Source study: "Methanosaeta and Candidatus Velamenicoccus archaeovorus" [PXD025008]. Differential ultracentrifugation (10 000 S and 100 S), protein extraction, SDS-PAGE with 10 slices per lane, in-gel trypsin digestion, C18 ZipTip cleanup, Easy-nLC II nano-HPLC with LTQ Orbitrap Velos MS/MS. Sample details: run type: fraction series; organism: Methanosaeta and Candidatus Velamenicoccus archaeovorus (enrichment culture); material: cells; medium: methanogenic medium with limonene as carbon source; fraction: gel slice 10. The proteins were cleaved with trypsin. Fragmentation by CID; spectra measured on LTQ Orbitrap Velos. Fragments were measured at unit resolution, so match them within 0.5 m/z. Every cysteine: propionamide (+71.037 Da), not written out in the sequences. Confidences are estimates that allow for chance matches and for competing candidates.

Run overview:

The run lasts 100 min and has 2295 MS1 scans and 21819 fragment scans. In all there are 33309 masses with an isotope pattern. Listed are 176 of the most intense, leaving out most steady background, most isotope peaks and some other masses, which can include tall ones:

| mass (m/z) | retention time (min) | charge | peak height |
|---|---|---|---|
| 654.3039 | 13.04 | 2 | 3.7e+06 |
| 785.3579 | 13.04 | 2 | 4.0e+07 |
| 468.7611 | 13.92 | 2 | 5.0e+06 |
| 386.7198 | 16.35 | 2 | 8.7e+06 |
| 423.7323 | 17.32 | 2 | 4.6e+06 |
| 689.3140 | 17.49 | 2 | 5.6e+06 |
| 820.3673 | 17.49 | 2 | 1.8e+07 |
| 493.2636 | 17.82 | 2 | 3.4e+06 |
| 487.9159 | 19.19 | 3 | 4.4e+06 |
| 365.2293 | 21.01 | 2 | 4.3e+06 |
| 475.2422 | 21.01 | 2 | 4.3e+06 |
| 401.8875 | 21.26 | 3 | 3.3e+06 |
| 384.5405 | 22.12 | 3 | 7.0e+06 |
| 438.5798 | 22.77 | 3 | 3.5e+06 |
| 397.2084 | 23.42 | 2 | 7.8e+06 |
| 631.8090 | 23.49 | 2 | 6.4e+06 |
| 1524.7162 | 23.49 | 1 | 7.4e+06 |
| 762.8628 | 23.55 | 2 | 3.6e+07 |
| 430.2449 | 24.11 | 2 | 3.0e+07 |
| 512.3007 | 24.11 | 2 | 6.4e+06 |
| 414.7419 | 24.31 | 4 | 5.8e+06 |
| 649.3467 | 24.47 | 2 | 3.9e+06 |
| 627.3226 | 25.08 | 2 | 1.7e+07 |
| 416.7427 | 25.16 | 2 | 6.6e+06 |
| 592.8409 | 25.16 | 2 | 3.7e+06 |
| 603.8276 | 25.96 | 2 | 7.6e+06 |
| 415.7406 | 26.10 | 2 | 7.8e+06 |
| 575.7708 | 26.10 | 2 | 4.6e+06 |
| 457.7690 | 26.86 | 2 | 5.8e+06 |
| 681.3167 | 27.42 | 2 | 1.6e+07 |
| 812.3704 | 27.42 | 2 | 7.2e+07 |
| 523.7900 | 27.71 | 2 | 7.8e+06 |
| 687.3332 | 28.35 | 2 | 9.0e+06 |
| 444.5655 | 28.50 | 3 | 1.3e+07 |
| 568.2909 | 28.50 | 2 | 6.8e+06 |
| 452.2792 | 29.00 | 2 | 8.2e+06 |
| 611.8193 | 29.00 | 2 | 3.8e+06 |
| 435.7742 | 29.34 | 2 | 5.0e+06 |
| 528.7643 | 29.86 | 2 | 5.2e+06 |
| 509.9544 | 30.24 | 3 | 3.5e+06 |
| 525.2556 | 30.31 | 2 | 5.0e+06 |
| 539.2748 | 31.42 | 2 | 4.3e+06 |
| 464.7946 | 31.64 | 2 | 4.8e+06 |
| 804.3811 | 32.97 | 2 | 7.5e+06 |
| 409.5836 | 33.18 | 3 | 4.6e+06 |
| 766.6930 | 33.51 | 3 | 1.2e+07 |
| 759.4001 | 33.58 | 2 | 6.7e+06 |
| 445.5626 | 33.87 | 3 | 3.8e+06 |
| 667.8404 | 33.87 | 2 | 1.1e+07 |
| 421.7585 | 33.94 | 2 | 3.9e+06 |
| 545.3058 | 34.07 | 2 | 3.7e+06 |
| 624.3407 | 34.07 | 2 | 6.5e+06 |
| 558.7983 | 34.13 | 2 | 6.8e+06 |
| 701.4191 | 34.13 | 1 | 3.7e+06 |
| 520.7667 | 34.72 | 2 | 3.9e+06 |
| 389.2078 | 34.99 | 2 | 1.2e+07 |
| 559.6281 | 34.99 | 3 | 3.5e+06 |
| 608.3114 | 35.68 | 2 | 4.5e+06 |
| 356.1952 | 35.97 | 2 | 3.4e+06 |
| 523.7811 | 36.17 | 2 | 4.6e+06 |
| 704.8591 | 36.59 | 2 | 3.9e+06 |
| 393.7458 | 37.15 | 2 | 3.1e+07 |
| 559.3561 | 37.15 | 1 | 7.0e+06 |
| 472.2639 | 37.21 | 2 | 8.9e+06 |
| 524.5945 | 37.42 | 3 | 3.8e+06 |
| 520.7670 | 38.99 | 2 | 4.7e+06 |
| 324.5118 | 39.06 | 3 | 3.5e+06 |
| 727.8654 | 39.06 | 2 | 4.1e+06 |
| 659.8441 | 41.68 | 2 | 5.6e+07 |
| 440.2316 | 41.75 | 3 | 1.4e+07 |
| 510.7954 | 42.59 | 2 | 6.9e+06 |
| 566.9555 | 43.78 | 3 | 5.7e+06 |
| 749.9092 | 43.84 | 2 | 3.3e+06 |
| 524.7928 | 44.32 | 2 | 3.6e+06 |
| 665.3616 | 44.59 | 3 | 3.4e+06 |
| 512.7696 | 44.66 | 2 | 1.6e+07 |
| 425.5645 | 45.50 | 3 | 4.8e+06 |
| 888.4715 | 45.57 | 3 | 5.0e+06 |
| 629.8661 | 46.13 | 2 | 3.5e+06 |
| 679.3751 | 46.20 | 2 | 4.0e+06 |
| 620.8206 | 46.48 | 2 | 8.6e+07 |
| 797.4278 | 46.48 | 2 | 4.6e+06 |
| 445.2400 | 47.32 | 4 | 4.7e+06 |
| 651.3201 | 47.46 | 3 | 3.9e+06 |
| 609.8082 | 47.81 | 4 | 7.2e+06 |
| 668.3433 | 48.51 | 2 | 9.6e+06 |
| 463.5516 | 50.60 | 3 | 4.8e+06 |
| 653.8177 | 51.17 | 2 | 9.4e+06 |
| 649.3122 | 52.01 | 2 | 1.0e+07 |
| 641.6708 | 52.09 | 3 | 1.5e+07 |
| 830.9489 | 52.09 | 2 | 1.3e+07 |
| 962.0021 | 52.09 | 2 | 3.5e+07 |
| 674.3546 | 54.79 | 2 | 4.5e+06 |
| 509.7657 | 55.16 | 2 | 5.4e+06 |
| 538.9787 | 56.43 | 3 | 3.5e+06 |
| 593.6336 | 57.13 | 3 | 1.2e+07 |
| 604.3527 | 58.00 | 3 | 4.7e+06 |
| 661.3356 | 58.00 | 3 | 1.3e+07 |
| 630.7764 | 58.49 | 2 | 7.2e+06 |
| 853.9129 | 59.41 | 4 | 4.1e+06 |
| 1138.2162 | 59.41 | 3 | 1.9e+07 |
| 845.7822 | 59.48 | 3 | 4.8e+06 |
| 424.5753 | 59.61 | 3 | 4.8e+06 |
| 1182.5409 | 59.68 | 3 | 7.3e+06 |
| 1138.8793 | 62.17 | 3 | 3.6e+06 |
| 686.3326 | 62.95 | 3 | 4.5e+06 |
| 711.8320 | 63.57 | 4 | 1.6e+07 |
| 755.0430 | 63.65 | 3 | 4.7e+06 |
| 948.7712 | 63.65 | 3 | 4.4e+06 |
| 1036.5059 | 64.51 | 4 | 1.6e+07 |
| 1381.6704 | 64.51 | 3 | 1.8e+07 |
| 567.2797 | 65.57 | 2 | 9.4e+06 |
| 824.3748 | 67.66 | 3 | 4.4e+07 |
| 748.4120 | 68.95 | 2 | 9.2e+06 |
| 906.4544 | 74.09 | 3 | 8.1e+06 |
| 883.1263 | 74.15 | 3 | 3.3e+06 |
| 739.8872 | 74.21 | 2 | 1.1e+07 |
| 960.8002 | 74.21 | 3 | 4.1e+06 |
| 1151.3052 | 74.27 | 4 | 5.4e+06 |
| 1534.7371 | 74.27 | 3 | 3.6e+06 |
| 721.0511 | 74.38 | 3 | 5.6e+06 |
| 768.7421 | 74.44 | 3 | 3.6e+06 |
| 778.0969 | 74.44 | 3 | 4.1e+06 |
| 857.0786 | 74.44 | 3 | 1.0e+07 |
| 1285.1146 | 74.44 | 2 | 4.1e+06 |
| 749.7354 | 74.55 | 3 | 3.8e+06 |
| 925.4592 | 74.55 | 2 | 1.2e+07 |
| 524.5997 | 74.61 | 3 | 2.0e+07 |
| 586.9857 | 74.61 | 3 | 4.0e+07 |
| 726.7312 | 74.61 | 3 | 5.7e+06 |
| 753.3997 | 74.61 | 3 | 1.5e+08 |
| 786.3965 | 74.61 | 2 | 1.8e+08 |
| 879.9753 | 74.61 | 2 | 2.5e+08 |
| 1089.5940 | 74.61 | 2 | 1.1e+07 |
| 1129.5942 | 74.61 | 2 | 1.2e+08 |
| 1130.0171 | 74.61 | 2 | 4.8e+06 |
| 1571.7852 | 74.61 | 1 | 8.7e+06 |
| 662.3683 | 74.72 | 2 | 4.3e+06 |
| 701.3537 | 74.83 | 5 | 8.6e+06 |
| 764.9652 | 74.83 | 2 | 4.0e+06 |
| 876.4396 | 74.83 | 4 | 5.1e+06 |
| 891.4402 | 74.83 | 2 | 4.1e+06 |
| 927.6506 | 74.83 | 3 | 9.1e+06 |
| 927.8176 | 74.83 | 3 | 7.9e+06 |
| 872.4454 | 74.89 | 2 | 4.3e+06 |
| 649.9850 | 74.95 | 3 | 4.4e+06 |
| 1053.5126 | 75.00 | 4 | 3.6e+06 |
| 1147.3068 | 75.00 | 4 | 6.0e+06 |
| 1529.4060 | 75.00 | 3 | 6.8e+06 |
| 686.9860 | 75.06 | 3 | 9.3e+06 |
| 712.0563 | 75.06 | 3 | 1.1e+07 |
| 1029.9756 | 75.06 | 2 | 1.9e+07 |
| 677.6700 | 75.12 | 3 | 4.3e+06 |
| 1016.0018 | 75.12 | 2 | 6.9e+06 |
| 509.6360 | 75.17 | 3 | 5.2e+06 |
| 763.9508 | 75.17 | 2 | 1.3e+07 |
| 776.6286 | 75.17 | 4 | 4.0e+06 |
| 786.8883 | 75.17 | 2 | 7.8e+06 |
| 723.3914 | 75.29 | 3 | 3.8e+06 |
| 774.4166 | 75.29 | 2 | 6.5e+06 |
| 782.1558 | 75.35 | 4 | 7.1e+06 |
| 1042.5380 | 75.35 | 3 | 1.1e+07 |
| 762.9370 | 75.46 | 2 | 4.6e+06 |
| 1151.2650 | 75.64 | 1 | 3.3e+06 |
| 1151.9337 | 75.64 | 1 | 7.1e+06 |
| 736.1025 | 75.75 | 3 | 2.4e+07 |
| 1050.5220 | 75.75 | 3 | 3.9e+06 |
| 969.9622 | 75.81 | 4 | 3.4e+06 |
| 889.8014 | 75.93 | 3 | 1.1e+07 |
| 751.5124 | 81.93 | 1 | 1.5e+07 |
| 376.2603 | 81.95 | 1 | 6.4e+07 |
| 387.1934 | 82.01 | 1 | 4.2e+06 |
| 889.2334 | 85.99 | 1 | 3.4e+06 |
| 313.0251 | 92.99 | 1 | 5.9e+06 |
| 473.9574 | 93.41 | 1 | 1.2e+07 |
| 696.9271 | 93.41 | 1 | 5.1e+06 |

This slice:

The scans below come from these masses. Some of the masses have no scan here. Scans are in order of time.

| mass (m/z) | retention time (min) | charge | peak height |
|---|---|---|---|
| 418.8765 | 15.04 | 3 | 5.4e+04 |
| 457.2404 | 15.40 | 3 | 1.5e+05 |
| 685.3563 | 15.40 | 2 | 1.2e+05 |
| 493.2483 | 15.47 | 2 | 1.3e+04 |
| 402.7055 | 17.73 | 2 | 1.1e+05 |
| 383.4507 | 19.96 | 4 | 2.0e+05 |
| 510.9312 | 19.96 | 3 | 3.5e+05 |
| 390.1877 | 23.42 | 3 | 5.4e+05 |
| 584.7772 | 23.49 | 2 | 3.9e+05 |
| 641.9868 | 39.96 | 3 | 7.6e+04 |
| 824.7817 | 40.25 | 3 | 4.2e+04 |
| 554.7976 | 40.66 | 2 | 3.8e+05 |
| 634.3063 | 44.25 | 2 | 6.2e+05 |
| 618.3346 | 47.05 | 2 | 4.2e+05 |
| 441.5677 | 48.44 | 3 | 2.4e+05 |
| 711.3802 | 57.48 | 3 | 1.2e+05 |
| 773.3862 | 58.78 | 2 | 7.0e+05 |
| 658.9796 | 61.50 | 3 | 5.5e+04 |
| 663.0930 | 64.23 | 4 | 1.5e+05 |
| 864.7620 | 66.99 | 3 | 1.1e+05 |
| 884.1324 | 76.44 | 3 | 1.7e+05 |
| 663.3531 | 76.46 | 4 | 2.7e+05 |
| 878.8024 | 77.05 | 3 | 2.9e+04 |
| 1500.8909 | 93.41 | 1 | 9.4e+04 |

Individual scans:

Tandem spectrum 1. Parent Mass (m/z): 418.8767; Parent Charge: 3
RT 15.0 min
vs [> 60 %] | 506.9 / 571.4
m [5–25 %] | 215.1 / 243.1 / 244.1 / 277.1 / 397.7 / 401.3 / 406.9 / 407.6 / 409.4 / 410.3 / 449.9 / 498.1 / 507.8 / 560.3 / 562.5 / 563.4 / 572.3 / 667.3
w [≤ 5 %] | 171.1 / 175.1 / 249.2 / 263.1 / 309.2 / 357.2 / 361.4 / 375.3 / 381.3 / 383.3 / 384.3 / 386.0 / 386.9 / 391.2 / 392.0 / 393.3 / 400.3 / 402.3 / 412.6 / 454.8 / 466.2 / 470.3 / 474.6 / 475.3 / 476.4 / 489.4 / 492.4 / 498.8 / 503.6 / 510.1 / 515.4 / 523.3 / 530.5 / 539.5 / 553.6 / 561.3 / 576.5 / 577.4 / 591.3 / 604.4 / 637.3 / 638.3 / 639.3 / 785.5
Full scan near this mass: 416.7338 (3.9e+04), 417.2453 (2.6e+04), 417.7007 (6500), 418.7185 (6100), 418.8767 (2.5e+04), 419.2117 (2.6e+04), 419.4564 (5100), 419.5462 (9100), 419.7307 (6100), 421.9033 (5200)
Possible sequences:
1. IENLM[+15.9949]QEHPK: 0.99
Peak labels: 215.1 [a2], 243.1 [b2], 357.2 [b3], 393.3 [y6^2], 449.9 [y7^2], 470.3 [b4], 506.9 [y8^2], 510.1 [y4], 562.5 [y9-18^2], 571.4 [y9^2], 638.3 [y5], 639.3 [y5+i]

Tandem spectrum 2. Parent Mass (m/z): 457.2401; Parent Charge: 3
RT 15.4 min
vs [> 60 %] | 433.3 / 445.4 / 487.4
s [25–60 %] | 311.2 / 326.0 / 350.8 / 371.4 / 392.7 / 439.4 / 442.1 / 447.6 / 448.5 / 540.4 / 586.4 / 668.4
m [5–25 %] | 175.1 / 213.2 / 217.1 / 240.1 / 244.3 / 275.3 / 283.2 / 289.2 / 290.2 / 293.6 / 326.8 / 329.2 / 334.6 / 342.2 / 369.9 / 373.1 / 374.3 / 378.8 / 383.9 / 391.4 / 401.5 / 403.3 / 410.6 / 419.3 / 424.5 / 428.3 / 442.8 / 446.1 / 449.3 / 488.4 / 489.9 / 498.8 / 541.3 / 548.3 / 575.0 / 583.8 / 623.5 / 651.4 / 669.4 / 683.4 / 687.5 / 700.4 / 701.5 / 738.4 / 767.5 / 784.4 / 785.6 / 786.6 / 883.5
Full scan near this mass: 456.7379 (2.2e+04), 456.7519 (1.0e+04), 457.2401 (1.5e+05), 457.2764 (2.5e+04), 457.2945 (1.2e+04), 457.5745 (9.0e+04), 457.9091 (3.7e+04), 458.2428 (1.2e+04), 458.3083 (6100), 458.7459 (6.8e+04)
Possible sequences:
1. HTQSNDTVLVAGK: 0.99
Peak labels: 244.3 [y5^2], 275.3 [y3], 293.6 [y6^2], 342.2 [b6^2], 374.3 [y4], 383.9 [b7-18^2], 392.7 [b7^2], 433.3 [b8-18^2], 442.1 [b8^2], 487.4 [y5], 488.4 [y5+i], 489.9 [b9-18^2], 498.8 [b9^2], 548.3 [b10^2], 575.0 [b11-18^2], 583.8 [b11^2], 586.4 [y6], 683.4 [b6], 687.5 [y7], 784.4 [b7], 883.5 [b8]

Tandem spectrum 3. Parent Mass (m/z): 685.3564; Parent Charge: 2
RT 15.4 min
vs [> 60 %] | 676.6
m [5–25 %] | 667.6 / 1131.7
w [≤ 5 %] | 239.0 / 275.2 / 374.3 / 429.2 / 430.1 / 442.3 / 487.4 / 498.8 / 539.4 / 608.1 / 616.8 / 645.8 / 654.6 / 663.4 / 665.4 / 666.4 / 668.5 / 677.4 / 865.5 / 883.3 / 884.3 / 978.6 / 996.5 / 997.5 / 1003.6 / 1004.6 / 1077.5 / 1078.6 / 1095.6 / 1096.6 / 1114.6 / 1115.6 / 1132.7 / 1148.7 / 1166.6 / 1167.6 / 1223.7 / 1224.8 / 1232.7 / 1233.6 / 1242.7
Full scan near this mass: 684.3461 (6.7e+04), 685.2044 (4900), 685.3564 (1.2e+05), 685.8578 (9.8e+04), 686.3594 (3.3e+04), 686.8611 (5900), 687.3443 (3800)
Same neutral mass as scan 2, at another charge and at about the same time. The peaks in common include scan 2's b8, y3, y4 and y5.
Possible sequences:
1. HTQSNDTVLVAGK: 0.99
Peak labels: 239.0 [b2], 275.2 [y3], 374.3 [y4], 487.4 [y5], 666.4 [b6-17], 676.6 [precursor-18^2], 883.3 [b8], 884.3 [b8+i], 996.5 [b9], 997.5 [b9+i], 1003.6 [y10], 1004.6 [y10+i], 1095.6 [b10], 1096.6 [b10+i], 1114.6 [y11-17], 1115.6 [y11-17+i], 1131.7 [y11], 1132.7 [y11+i], 1166.6 [b11], 1167.6 [b11+i], 1232.7 [y12], 1233.6 [y12+i]

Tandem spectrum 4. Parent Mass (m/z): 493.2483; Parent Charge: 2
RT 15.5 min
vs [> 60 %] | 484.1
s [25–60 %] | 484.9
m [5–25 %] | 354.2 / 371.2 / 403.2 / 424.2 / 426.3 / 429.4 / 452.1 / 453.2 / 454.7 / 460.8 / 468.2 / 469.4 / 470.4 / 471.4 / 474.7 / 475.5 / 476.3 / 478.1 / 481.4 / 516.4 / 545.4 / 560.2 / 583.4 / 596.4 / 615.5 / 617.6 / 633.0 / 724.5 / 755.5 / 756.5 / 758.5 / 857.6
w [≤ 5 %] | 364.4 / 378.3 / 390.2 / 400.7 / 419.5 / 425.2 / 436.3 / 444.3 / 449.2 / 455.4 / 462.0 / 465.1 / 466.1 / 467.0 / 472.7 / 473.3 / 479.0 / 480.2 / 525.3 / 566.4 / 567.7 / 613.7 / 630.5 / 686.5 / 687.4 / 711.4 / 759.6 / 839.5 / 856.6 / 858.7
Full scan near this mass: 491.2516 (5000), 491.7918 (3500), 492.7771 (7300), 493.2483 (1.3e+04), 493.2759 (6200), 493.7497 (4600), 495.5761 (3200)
Possible sequences:
1. CSGAAVPGPR: 0.25
Peak labels: 390.2 [b4], 426.3 [y4], 484.1 [precursor-18^2], 525.3 [y5], 560.2 [b6], 596.4 [y6], 724.5 [y8]

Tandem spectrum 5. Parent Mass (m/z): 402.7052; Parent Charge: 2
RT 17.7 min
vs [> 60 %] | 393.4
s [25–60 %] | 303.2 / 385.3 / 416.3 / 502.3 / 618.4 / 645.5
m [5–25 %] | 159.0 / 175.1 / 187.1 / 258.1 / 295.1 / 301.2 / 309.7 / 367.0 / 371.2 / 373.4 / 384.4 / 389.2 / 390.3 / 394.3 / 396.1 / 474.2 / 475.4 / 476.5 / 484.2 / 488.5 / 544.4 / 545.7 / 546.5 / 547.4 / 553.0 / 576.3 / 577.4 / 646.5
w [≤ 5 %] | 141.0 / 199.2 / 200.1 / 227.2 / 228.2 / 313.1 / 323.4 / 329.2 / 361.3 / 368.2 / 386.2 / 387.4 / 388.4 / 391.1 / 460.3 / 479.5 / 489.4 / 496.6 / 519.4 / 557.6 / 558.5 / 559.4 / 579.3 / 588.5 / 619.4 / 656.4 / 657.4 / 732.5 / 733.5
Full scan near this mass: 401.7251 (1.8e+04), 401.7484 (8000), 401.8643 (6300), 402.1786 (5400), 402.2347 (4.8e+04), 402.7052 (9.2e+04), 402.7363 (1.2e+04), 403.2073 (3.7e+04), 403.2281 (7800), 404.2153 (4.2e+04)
Possible sequences:
1. ADAMIGAR: 0.99
Peak labels: 159.0 [a2], 175.1 [y1], 187.1 [b2], 228.2 [y2-18], 258.1 [b3], 303.2 [y3], 371.2 [b4-18], 389.2 [b4], 393.4 [precursor-18^2], 416.3 [y4], 474.2 [a5], 484.2 [b5-18], 502.3 [b5], 547.4 [y5], 618.4 [y6], 619.4 [y6+i]

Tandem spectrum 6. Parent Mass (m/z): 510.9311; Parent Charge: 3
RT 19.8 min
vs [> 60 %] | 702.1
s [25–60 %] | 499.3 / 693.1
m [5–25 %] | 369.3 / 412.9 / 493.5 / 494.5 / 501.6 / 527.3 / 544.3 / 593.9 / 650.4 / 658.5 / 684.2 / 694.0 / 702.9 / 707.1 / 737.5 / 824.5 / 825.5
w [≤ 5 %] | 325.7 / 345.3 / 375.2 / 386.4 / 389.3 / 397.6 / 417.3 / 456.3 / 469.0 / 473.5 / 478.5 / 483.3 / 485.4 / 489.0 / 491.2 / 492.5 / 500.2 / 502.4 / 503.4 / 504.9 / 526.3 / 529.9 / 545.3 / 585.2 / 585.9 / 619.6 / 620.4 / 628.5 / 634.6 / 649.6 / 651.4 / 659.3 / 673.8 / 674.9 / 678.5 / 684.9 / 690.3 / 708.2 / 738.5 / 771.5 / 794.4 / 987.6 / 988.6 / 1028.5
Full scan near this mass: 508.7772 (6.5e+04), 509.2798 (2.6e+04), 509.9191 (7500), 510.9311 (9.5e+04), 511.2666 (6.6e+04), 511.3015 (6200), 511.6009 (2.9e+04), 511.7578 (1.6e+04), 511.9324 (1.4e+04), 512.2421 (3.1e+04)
Possible sequences:
1. KSEQAYSSFKVEK: 0.99
Peak labels: 369.3 [y6^2], 375.2 [y3], 412.9 [y7^2], 527.3 [b5-17], 529.9 [y9^2], 544.3 [b5], 545.3 [b5+i], 593.9 [y10^2], 628.5 [b11^2], 650.4 [y5], 651.4 [y5+i], 658.5 [y11^2], 684.2 [b12-18^2 or b12-17^2], 693.1 [b12^2 or y12-18^2], 702.1 [y12^2], 737.5 [y6], 738.5 [y6+i], 794.4 [b7], 824.5 [y7], 825.5 [y7+i], 987.6 [y8], 988.6 [y8+i], 1028.5 [b9]

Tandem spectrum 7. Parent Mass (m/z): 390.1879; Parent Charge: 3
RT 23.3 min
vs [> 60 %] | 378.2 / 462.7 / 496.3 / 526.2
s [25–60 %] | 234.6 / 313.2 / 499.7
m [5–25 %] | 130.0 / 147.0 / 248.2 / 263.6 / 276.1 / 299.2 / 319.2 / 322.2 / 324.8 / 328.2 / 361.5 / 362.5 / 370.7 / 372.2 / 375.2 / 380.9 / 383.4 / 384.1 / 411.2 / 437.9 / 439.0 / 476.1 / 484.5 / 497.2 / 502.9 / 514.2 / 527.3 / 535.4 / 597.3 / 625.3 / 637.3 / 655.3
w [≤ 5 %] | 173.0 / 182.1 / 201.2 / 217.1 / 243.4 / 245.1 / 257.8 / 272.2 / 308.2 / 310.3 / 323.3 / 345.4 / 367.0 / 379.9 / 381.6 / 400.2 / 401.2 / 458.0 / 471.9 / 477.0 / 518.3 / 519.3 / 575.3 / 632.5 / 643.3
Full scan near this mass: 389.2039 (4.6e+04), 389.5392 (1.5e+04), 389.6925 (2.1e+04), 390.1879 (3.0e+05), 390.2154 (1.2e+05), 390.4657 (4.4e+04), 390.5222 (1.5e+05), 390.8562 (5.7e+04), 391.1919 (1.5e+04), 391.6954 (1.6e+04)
Possible sequences:
1. ERDIEDYTK: 0.99
Peak labels: 147.0 [y1], 248.2 [y2], 263.6 [y4^2], 313.2 [b5-18^2], 322.2 [b5^2], 370.7 [b6-18^2], 401.2 [b3], 411.2 [y3], 514.2 [b4], 526.2 [y4], 527.3 [y4+i], 637.3 [y5-18], 643.3 [b5], 655.3 [y5]

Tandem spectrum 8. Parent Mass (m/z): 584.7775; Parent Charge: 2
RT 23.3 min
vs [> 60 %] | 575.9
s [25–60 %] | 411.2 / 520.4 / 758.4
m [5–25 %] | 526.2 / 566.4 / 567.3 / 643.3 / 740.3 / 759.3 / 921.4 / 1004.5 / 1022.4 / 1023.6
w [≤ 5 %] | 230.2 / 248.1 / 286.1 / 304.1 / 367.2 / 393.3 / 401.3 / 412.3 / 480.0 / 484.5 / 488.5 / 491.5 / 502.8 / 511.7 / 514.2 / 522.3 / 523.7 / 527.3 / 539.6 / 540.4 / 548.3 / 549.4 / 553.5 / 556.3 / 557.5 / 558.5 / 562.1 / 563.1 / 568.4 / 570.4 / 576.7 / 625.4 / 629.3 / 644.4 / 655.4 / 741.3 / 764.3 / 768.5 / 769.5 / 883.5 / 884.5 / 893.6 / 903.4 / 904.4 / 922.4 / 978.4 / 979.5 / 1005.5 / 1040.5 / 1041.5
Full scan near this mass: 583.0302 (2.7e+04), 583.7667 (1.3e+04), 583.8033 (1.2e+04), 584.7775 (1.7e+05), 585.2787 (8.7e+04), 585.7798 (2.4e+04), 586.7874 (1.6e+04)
Same neutral mass as scan 7, in a different charge state and at about the same time. Recurring here: scan 7's b3, b4, b5, y2, y3, y4 and y5.
Possible sequences:
1. ERDIEDYTK: 0.99
Peak labels: 248.1 [y2], 393.3 [y3-18], 401.3 [b3], 411.2 [y3], 412.3 [y3+i], 514.2 [b4], 520.4 [y8^2], 526.2 [y4], 527.3 [y4+i], 575.9 [precursor-18^2], 643.3 [b5], 644.4 [b5+i], 655.4 [y5], 740.3 [b6-18], 758.4 [b6], 759.3 [b6+i], 768.5 [y6], 769.5 [y6+i], 883.5 [y7], 884.5 [y7+i], 903.4 [b7-18], 921.4 [b7], 922.4 [b7+i], 1004.5 [b8-18], 1022.4 [b8], 1023.6 [b8+i]

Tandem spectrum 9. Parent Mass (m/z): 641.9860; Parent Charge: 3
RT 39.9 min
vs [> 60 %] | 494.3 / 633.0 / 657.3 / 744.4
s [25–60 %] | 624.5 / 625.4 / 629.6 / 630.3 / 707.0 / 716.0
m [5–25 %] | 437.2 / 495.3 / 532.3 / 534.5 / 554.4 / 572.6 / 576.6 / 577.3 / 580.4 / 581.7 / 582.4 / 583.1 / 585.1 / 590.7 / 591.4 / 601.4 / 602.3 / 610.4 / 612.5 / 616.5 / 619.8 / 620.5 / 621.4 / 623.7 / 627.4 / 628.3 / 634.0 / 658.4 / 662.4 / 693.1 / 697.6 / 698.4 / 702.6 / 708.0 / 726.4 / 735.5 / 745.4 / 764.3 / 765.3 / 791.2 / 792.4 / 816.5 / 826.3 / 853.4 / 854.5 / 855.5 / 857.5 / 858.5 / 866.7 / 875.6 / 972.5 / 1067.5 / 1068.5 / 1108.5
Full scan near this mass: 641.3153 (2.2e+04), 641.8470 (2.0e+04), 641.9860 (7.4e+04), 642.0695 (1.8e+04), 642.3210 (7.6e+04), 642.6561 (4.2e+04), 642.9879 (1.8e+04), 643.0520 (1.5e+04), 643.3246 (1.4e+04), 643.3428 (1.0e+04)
Possible sequences:
1. GKSGATVYTSDLSYGYVR: 0.99
Peak labels: 437.2 [y3], 494.3 [y4], 495.3 [y4+i], 534.5 [b11^2], 590.7 [b12^2], 601.4 [b7], 602.3 [b7+i], 625.4 [b13-18^2], 657.3 [y5], 658.4 [y5+i], 662.4 [y11^2], 707.0 [b14-18^2], 716.0 [b14^2], 726.4 [y6-18], 735.5 [b15-18^2], 744.4 [y6], 745.4 [y6+i], 826.3 [y15^2 or b16^2], 857.5 [y7], 858.5 [y7+i], 875.6 [b17^2], 972.5 [y8], 1067.5 [b11], 1068.5 [b11+i]

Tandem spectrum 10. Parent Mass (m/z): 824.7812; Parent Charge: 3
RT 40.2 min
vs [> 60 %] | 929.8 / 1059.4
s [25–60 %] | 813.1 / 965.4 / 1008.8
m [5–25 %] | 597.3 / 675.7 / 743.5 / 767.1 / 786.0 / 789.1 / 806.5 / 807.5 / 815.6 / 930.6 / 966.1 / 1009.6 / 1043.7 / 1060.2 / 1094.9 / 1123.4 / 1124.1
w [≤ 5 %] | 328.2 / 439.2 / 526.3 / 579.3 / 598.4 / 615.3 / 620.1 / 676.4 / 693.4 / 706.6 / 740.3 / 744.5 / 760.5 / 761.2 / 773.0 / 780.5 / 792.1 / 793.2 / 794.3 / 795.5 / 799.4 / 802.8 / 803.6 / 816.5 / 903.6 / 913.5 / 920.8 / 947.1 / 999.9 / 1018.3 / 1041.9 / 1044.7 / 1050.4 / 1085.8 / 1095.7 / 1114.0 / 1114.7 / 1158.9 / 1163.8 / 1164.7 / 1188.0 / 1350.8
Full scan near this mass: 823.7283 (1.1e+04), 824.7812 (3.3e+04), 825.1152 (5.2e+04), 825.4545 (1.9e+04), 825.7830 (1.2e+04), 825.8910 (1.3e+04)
Possible sequences:
1. VGAGATSAPSSVQTSKPVSLLGSSVGK: 0.99
Peak labels: 439.2 [b6-18], 526.3 [b7-18], 597.3 [b8-18], 598.4 [b8-18+i], 615.3 [b8], 760.5 [y8], 799.4 [b10], 913.5 [b20^2], 929.8 [y19^2], 965.4 [y20^2], 1008.8 [y21^2], 1043.7 [y11], 1044.7 [y11+i], 1059.4 [y22^2], 1094.9 [y23^2], 1123.4 [y24^2], 1158.9 [y25^2], 1163.8 [b26^2]

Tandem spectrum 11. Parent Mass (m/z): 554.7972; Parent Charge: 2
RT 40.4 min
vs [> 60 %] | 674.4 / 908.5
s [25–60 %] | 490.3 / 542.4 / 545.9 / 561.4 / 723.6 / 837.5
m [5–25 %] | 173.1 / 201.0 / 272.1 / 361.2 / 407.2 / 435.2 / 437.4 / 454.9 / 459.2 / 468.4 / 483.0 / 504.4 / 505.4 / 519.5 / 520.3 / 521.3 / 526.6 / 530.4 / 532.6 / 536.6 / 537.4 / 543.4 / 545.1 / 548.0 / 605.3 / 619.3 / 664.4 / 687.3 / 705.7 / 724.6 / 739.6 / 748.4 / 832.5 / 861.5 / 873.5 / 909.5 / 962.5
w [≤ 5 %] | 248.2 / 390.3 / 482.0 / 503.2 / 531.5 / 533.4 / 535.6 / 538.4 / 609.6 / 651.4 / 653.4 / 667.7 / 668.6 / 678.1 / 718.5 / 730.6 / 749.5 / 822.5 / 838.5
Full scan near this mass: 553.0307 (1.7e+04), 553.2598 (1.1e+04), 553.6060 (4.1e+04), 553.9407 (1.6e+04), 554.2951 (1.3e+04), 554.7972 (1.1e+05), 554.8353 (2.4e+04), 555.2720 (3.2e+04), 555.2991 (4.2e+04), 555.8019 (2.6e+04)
Possible sequences:
1. AEAYIAELTK: 0.99
Peak labels: 173.1 [a2], 201.0 [b2], 248.2 [y2], 272.1 [b3], 361.2 [y3], 407.2 [a4], 435.2 [b4], 454.9 [y8^2], 490.3 [y4], 545.9 [precursor-18^2], 561.4 [y5], 619.3 [b6], 674.4 [y6], 748.4 [b7], 749.5 [b7+i], 837.5 [y7], 838.5 [y7+i], 861.5 [b8], 908.5 [y8], 909.5 [y8+i], 962.5 [b9]

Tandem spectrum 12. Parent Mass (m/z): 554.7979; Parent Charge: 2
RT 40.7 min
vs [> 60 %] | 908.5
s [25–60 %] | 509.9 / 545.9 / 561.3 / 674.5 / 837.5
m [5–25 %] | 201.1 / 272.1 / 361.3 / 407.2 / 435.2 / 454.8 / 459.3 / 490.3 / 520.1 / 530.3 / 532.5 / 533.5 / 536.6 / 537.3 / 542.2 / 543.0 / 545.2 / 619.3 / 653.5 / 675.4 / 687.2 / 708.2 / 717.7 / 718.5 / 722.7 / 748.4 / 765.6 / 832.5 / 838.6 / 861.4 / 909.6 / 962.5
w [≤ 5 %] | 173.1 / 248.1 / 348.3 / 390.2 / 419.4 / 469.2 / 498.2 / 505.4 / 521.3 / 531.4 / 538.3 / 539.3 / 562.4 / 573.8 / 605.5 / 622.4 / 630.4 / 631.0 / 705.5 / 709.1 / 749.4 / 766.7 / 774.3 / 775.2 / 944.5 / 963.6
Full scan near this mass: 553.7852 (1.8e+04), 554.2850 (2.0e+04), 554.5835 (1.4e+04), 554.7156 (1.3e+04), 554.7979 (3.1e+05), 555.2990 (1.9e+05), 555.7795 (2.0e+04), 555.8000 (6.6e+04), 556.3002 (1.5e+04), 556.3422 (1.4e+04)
The same precursor as scan 11 and at about the same time. The peaks in common include that scan's y2, y3, y4, y5, y6, y7, y8 and y8^2.
Possible sequences:
1. AEAYIAELTK: 0.99
Peak labels: 173.1 [a2], 201.1 [b2], 248.1 [y2], 272.1 [b3], 361.3 [y3], 407.2 [a4], 419.4 [y7^2], 435.2 [b4], 454.8 [y8^2], 490.3 [y4], 530.3 [b5-18], 531.4 [b5-18+i], 545.9 [precursor-18^2], 561.3 [y5], 562.4 [y5+i], 619.3 [b6], 674.5 [y6], 675.4 [y6+i], 748.4 [b7], 749.4 [b7+i], 837.5 [y7], 838.6 [y7+i], 861.4 [b8], 908.5 [y8], 909.6 [y8+i], 944.5 [b9-18], 962.5 [b9], 963.6 [b9+i]

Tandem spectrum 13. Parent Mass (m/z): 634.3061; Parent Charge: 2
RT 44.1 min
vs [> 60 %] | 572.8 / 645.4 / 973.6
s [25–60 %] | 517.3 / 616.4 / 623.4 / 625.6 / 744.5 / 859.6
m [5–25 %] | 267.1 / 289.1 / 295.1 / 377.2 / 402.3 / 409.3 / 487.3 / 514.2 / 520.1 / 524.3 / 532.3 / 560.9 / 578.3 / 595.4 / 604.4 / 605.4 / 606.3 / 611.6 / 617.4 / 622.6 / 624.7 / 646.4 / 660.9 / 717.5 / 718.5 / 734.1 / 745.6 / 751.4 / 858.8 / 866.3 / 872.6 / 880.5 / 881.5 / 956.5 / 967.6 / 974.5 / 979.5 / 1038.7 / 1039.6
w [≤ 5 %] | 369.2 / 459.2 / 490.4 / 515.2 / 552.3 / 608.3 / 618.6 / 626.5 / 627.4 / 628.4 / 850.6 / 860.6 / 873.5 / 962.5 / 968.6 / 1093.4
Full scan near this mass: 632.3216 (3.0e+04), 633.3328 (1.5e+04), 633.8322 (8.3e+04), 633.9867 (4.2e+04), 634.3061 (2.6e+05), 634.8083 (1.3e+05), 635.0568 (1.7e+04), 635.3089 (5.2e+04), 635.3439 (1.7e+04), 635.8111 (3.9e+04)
Possible sequences:
1. FFNDVQDLNR: 0.99
Peak labels: 267.1 [a2], 289.1 [y2], 295.1 [b2], 402.3 [y3], 409.3 [b3], 487.3 [y8^2], 517.3 [y4], 524.3 [b4], 560.9 [y9^2], 606.3 [b5-17], 623.4 [b5], 625.6 [precursor-18^2], 627.4 [y5-18], 645.4 [y5], 646.4 [y5+i], 744.5 [y6], 745.6 [y6+i], 751.4 [b6], 859.6 [y7], 860.6 [y7+i], 866.3 [b7], 956.5 [y8-17], 962.5 [b8-17], 973.6 [y8], 974.5 [y8+i], 979.5 [b8], 1093.4 [b9]

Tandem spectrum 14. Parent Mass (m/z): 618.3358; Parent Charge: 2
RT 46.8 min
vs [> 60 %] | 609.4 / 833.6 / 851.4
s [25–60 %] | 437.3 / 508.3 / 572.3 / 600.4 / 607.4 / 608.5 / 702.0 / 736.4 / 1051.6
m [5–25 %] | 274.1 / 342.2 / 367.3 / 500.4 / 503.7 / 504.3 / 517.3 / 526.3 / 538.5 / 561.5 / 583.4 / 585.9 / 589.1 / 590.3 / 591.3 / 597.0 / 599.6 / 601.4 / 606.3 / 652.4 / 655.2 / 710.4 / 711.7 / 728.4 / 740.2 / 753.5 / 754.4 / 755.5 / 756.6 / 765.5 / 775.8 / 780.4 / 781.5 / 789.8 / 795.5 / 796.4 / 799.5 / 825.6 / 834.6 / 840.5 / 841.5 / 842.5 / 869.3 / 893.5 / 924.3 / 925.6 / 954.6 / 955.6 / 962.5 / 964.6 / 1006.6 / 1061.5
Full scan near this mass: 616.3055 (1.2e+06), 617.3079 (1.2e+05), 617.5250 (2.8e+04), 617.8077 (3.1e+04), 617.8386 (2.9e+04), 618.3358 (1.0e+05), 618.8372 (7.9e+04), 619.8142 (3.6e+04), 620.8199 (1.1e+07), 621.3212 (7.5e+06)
Possible sequences:
1. LASLDEVAYVR: 0.99
Peak labels: 274.1 [y2], 367.3 [b4-18], 437.3 [y3], 508.3 [y4], 526.3 [y9^2], 607.4 [y5], 609.4 [precursor-18^2], 710.4 [b7-18], 728.4 [b7], 736.4 [y6], 799.5 [b8], 851.4 [y7], 962.5 [b9], 964.6 [y8], 1051.6 [y9], 1061.5 [b10]

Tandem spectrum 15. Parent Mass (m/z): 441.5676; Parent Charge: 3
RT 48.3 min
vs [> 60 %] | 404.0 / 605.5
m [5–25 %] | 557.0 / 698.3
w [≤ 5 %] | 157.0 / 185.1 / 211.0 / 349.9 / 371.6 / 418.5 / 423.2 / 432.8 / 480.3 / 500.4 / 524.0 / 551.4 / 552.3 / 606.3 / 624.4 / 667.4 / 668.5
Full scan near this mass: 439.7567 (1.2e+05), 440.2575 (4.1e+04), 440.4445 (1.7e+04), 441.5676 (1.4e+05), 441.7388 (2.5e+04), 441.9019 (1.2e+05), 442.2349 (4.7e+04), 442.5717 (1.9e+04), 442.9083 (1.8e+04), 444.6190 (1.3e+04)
Possible sequences:
1. IPIYHFDVYR: 0.99
Peak labels: 404.0 [y9^3], 500.4 [y7^2], 557.0 [y8^2], 605.5 [y9^2], 624.4 [b5]

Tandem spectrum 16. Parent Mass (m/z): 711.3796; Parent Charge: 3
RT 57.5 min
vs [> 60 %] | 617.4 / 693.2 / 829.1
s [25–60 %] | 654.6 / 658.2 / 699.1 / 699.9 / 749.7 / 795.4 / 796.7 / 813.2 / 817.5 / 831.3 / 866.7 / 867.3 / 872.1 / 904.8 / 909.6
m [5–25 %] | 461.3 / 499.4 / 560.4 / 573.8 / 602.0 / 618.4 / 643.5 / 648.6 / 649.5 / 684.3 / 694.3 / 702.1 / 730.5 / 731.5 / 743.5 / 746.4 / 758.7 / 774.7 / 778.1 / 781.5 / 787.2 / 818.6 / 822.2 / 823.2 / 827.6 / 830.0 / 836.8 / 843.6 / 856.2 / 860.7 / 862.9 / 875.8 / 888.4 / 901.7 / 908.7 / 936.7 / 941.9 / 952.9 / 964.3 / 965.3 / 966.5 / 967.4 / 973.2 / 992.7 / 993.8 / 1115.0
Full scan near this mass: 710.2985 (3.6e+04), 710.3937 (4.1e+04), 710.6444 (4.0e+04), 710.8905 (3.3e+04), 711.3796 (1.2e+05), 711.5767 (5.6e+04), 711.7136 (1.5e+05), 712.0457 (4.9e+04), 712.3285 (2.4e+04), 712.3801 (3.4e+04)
Possible sequences:
1. LSASIILDKGDMASLGVAEGGK: 0.99
Peak labels: 461.3 [y5], 560.4 [y6], 617.4 [y7], 618.4 [y7+i], 702.1 [b14^2], 730.5 [y8], 749.7 [b15-18^2], 758.7 [b15^2], 774.7 [y16^2], 787.2 [b16^2], 795.4 [b8-18], 817.5 [y9], 818.6 [y9+i], 831.3 [y17^2], 836.8 [b17^2], 872.1 [b18^2], 888.4 [y10], 936.7 [b19^2], 966.5 [y20^2], 993.8 [b21^2]

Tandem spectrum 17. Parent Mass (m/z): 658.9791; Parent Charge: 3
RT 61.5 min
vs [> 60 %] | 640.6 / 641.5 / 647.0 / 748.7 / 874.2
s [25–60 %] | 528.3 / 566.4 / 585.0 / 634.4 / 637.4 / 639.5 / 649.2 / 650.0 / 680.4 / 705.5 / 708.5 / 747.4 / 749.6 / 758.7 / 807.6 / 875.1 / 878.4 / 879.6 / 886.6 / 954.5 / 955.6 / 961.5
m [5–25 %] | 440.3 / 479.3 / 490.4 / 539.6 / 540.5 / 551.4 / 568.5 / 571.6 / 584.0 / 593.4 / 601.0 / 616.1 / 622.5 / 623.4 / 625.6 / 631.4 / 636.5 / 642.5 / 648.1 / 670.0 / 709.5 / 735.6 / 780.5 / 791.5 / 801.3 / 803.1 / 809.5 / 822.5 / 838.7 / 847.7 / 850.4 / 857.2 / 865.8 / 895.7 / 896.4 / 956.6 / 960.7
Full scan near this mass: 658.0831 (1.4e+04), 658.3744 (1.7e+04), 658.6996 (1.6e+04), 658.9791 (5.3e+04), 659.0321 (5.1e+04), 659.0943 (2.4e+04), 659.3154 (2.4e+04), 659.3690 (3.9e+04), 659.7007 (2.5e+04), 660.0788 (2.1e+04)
Possible sequences:
1. MIHDLVAVAESESDAMTR: 0.99
Peak labels: 584.0 [b11^2], 593.4 [y5], 680.4 [y6], 780.5 [b7], 809.5 [y7], 850.4 [b16^2], 865.8 [y16^2], 879.6 [b8], 896.4 [y8]

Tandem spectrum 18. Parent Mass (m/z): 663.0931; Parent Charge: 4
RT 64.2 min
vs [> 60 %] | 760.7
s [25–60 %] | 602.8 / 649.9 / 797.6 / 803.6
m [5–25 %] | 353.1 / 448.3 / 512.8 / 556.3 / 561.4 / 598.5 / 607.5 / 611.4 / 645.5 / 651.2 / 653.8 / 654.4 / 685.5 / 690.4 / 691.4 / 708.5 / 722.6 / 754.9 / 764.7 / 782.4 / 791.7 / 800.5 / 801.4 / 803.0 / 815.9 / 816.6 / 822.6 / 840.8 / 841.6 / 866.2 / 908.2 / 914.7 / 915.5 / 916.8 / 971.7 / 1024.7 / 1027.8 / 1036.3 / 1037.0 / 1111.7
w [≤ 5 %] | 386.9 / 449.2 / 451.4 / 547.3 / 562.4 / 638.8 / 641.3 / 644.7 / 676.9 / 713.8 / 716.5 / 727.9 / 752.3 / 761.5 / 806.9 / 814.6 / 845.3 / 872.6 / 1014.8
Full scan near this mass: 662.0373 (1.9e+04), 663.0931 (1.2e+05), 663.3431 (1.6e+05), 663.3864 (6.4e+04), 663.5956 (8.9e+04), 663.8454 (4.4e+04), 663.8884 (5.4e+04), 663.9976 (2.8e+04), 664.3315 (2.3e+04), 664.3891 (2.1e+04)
Possible sequences:
1. EIQNHPVTSDILHVDFNEISLTK: 0.99
Peak labels: 353.1 [b3-18], 448.3 [y4], 449.2 [y4+i], 561.4 [y5], 562.4 [y5+i], 611.4 [y16^3], 690.4 [y6], 708.5 [y12^2], 722.6 [y19^3], 760.7 [y20^3], 800.5 [b7-18], 822.6 [y14^2], 840.8 [b15-18^2 or y22^3], 866.2 [y15^2], 914.7 [b16-18^2], 916.8 [y16^2], 971.7 [b17-18^2], 1014.8 [y18^2], 1036.3 [b18-18^2]

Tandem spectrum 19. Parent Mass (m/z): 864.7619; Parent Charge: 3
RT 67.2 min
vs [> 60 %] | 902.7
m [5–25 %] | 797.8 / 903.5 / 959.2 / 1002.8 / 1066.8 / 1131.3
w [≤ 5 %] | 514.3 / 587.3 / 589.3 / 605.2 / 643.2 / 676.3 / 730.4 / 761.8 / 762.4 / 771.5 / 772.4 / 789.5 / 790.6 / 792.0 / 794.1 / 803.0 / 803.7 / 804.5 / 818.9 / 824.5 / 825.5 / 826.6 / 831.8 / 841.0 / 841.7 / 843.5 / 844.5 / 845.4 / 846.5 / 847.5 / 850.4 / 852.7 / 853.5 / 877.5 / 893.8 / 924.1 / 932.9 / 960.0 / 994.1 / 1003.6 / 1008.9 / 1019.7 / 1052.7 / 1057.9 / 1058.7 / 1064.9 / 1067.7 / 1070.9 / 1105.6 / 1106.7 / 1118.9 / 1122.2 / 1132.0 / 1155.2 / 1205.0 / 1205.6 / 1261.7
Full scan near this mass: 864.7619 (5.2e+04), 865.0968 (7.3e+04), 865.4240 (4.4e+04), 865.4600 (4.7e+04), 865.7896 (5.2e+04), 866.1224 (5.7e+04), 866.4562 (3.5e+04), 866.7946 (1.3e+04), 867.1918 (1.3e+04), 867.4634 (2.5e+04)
Possible sequences:
1. AIFEQSIPAINFGVSDVHAEYER: 0.99
Peak labels: 676.3 [b6], 771.5 [b7-18], 789.5 [b7], 790.6 [b7+i], 902.7 [y16^2], 959.2 [y17^2], 1002.8 [y18^2], 1066.8 [y19^2], 1131.3 [y20^2]

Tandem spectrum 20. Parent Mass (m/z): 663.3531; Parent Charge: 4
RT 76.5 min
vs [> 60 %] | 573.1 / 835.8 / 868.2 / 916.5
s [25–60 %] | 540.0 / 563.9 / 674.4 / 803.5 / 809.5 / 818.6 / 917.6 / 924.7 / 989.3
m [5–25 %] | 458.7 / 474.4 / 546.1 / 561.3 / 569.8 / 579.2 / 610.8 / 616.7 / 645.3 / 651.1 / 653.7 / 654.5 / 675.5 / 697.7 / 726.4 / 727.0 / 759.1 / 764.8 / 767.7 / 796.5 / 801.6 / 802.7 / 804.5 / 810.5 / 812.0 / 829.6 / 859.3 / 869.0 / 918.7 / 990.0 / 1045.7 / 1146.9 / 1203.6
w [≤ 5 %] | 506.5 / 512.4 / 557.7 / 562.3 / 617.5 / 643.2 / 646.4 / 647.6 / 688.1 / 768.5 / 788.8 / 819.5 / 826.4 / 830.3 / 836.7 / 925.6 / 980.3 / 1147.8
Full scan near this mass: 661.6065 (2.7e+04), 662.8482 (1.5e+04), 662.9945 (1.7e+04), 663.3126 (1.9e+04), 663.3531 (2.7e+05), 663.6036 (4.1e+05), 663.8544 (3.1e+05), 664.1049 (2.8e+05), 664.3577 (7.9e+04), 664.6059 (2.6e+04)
Possible sequences:
1. AKIEDMIKEIESM[+15.9949]TVLELSDLVK: 0.90
2. AKIEDM[+15.9949]IKEIESMTVLELSDLVK: 0.10
Peak labels (best match): 458.7 [y8^2], 474.4 [y4], 546.1 [b14^3], 561.3 [y5], 562.3 [y5+i], 579.2 [b15^3], 651.1 [b11^2], 674.4 [y6], 675.5 [y6+i], 697.7 [b18^3], 802.7 [b21^3], 803.5 [y7], 804.5 [y7+i], 809.5 [b14-18^2], 818.6 [b14^2], 835.8 [b22^3], 868.2 [b15^2], 916.5 [y8], 917.6 [y8+i], 924.7 [b16^2], 989.3 [b17^2], 1045.7 [b18^2], 1203.6 [b21^2]

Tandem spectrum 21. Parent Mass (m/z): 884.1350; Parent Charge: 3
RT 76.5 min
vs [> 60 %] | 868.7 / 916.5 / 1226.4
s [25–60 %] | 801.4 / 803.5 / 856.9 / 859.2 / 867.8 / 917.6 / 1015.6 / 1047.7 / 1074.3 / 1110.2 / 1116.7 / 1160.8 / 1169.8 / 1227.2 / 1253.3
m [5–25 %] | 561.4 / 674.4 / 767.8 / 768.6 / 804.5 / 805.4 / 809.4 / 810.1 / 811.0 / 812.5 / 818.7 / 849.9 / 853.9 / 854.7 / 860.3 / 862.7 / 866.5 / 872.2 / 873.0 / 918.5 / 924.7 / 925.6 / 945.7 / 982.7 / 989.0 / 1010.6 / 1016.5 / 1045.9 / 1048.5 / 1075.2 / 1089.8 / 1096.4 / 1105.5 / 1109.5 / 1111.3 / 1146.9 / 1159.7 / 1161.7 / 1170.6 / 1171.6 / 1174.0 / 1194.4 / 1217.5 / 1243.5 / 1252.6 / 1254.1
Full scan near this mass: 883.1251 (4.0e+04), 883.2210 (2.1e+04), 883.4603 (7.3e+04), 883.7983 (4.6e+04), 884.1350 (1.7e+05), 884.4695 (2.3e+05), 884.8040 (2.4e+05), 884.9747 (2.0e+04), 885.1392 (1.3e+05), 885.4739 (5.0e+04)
The same neutral mass as scan 20, in a different charge state and at about the same time. The peaks in common include that scan's b14^2, b15^2, b16^2, b17^2, y5, y6, y7 and y8.
Possible sequences:
1. AKIEDMIKEIESM[+15.9949]TVLELSDLVK: 0.70
2. AKIEDM[+15.9949]IKEIESMTVLELSDLVK: 0.30
Peak labels (best match): 561.4 [y5], 674.4 [y6], 801.4 [b7], 803.5 [y7], 804.5 [y7+i], 809.4 [b14-18^2], 818.7 [b14^2], 867.8 [b15^2], 916.5 [y8], 917.6 [y8+i], 924.7 [b16^2], 925.6 [y16^2], 989.0 [b17^2], 1015.6 [y9], 1016.5 [y9+i], 1047.7 [y18^2], 1116.7 [y10], 1146.9 [b20^2], 1169.8 [y20^2], 1171.6 [b10], 1226.4 [y21^2], 1252.6 [b22^2]

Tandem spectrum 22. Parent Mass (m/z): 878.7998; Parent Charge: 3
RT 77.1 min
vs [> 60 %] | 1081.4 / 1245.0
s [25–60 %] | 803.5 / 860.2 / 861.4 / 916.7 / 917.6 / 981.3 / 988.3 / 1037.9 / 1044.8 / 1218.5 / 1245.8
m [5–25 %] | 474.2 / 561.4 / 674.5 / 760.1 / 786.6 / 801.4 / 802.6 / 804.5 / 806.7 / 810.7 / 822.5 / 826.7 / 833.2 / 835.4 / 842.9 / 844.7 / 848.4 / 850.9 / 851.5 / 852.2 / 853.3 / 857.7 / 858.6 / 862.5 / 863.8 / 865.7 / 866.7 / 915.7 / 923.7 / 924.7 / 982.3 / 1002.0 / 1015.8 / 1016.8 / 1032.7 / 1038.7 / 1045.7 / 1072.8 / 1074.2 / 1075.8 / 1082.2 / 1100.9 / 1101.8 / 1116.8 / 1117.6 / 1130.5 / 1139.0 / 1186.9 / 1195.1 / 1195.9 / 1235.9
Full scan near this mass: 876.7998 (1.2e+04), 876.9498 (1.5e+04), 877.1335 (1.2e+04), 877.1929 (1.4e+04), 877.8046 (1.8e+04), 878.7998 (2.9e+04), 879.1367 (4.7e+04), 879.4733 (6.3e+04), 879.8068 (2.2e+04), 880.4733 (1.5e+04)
Compared with scan 20, the neutral mass is about 16.01 Da lighter. The peaks in common include that scan's y5, y6, y7 and y8. Moved by the same mass, divided by the ion's charge: scan 20's b14^2 to 810.7, b15^2 to 860.2, b17^2 to 981.3, b18^2 to 1037.9, b21^2 to 1195.1.
Possible sequences:
1. AKIEDMIKEIESMTVLELSDLVK: 0.99
Peak labels: 561.4 [y5], 674.5 [y6], 760.1 [b13^2], 786.6 [y7-17], 803.5 [y7], 804.5 [y7+i], 810.7 [b14^2], 860.2 [b15^2], 916.7 [y8], 981.3 [b17^2], 1015.8 [y9], 1016.8 [y9+i], 1037.9 [b18^2], 1081.4 [b19^2], 1116.8 [y10], 1139.0 [b20^2], 1195.1 [b21^2], 1218.5 [y21^2], 1235.9 [b22-18^2], 1245.0 [b22^2]

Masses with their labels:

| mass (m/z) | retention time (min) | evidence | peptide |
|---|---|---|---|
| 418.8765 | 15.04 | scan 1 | IENLM[+15.9949]QEHPK |
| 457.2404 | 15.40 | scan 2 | HTQSNDTVLVAGK |
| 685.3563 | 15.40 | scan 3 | HTQSNDTVLVAGK |
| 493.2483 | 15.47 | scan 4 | CSGAAVPGPR (only a guess) |
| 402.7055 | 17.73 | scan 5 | ADAMIGAR |
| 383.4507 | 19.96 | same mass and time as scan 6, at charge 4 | KSEQAYSSFKVEK |
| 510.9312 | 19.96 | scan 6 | KSEQAYSSFKVEK |
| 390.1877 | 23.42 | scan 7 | ERDIEDYTK |
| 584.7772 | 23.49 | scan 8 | ERDIEDYTK |
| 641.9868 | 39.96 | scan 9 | GKSGATVYTSDLSYGYVR |
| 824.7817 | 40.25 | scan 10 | VGAGATSAPSSVQTSKPVSLLGSSVGK |
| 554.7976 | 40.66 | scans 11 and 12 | AEAYIAELTK |
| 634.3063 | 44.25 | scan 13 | FFNDVQDLNR |
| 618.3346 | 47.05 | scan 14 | LASLDEVAYVR |
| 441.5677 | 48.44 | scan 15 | IPIYHFDVYR |
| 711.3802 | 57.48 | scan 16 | LSASIILDKGDMASLGVAEGGK |
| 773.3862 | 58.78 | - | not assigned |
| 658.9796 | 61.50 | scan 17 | MIHDLVAVAESESDAMTR |
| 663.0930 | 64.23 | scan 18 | EIQNHPVTSDILHVDFNEISLTK |
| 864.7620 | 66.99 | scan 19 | AIFEQSIPAINFGVSDVHAEYER |
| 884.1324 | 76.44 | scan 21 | AKIEDMIKEIESM[+15.9949]TVLELSDLVK (site uncertain) |
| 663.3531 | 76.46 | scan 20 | AKIEDMIKEIESM[+15.9949]TVLELSDLVK (site uncertain) |
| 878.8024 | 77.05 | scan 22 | AKIEDMIKEIESMTVLELSDLVK |
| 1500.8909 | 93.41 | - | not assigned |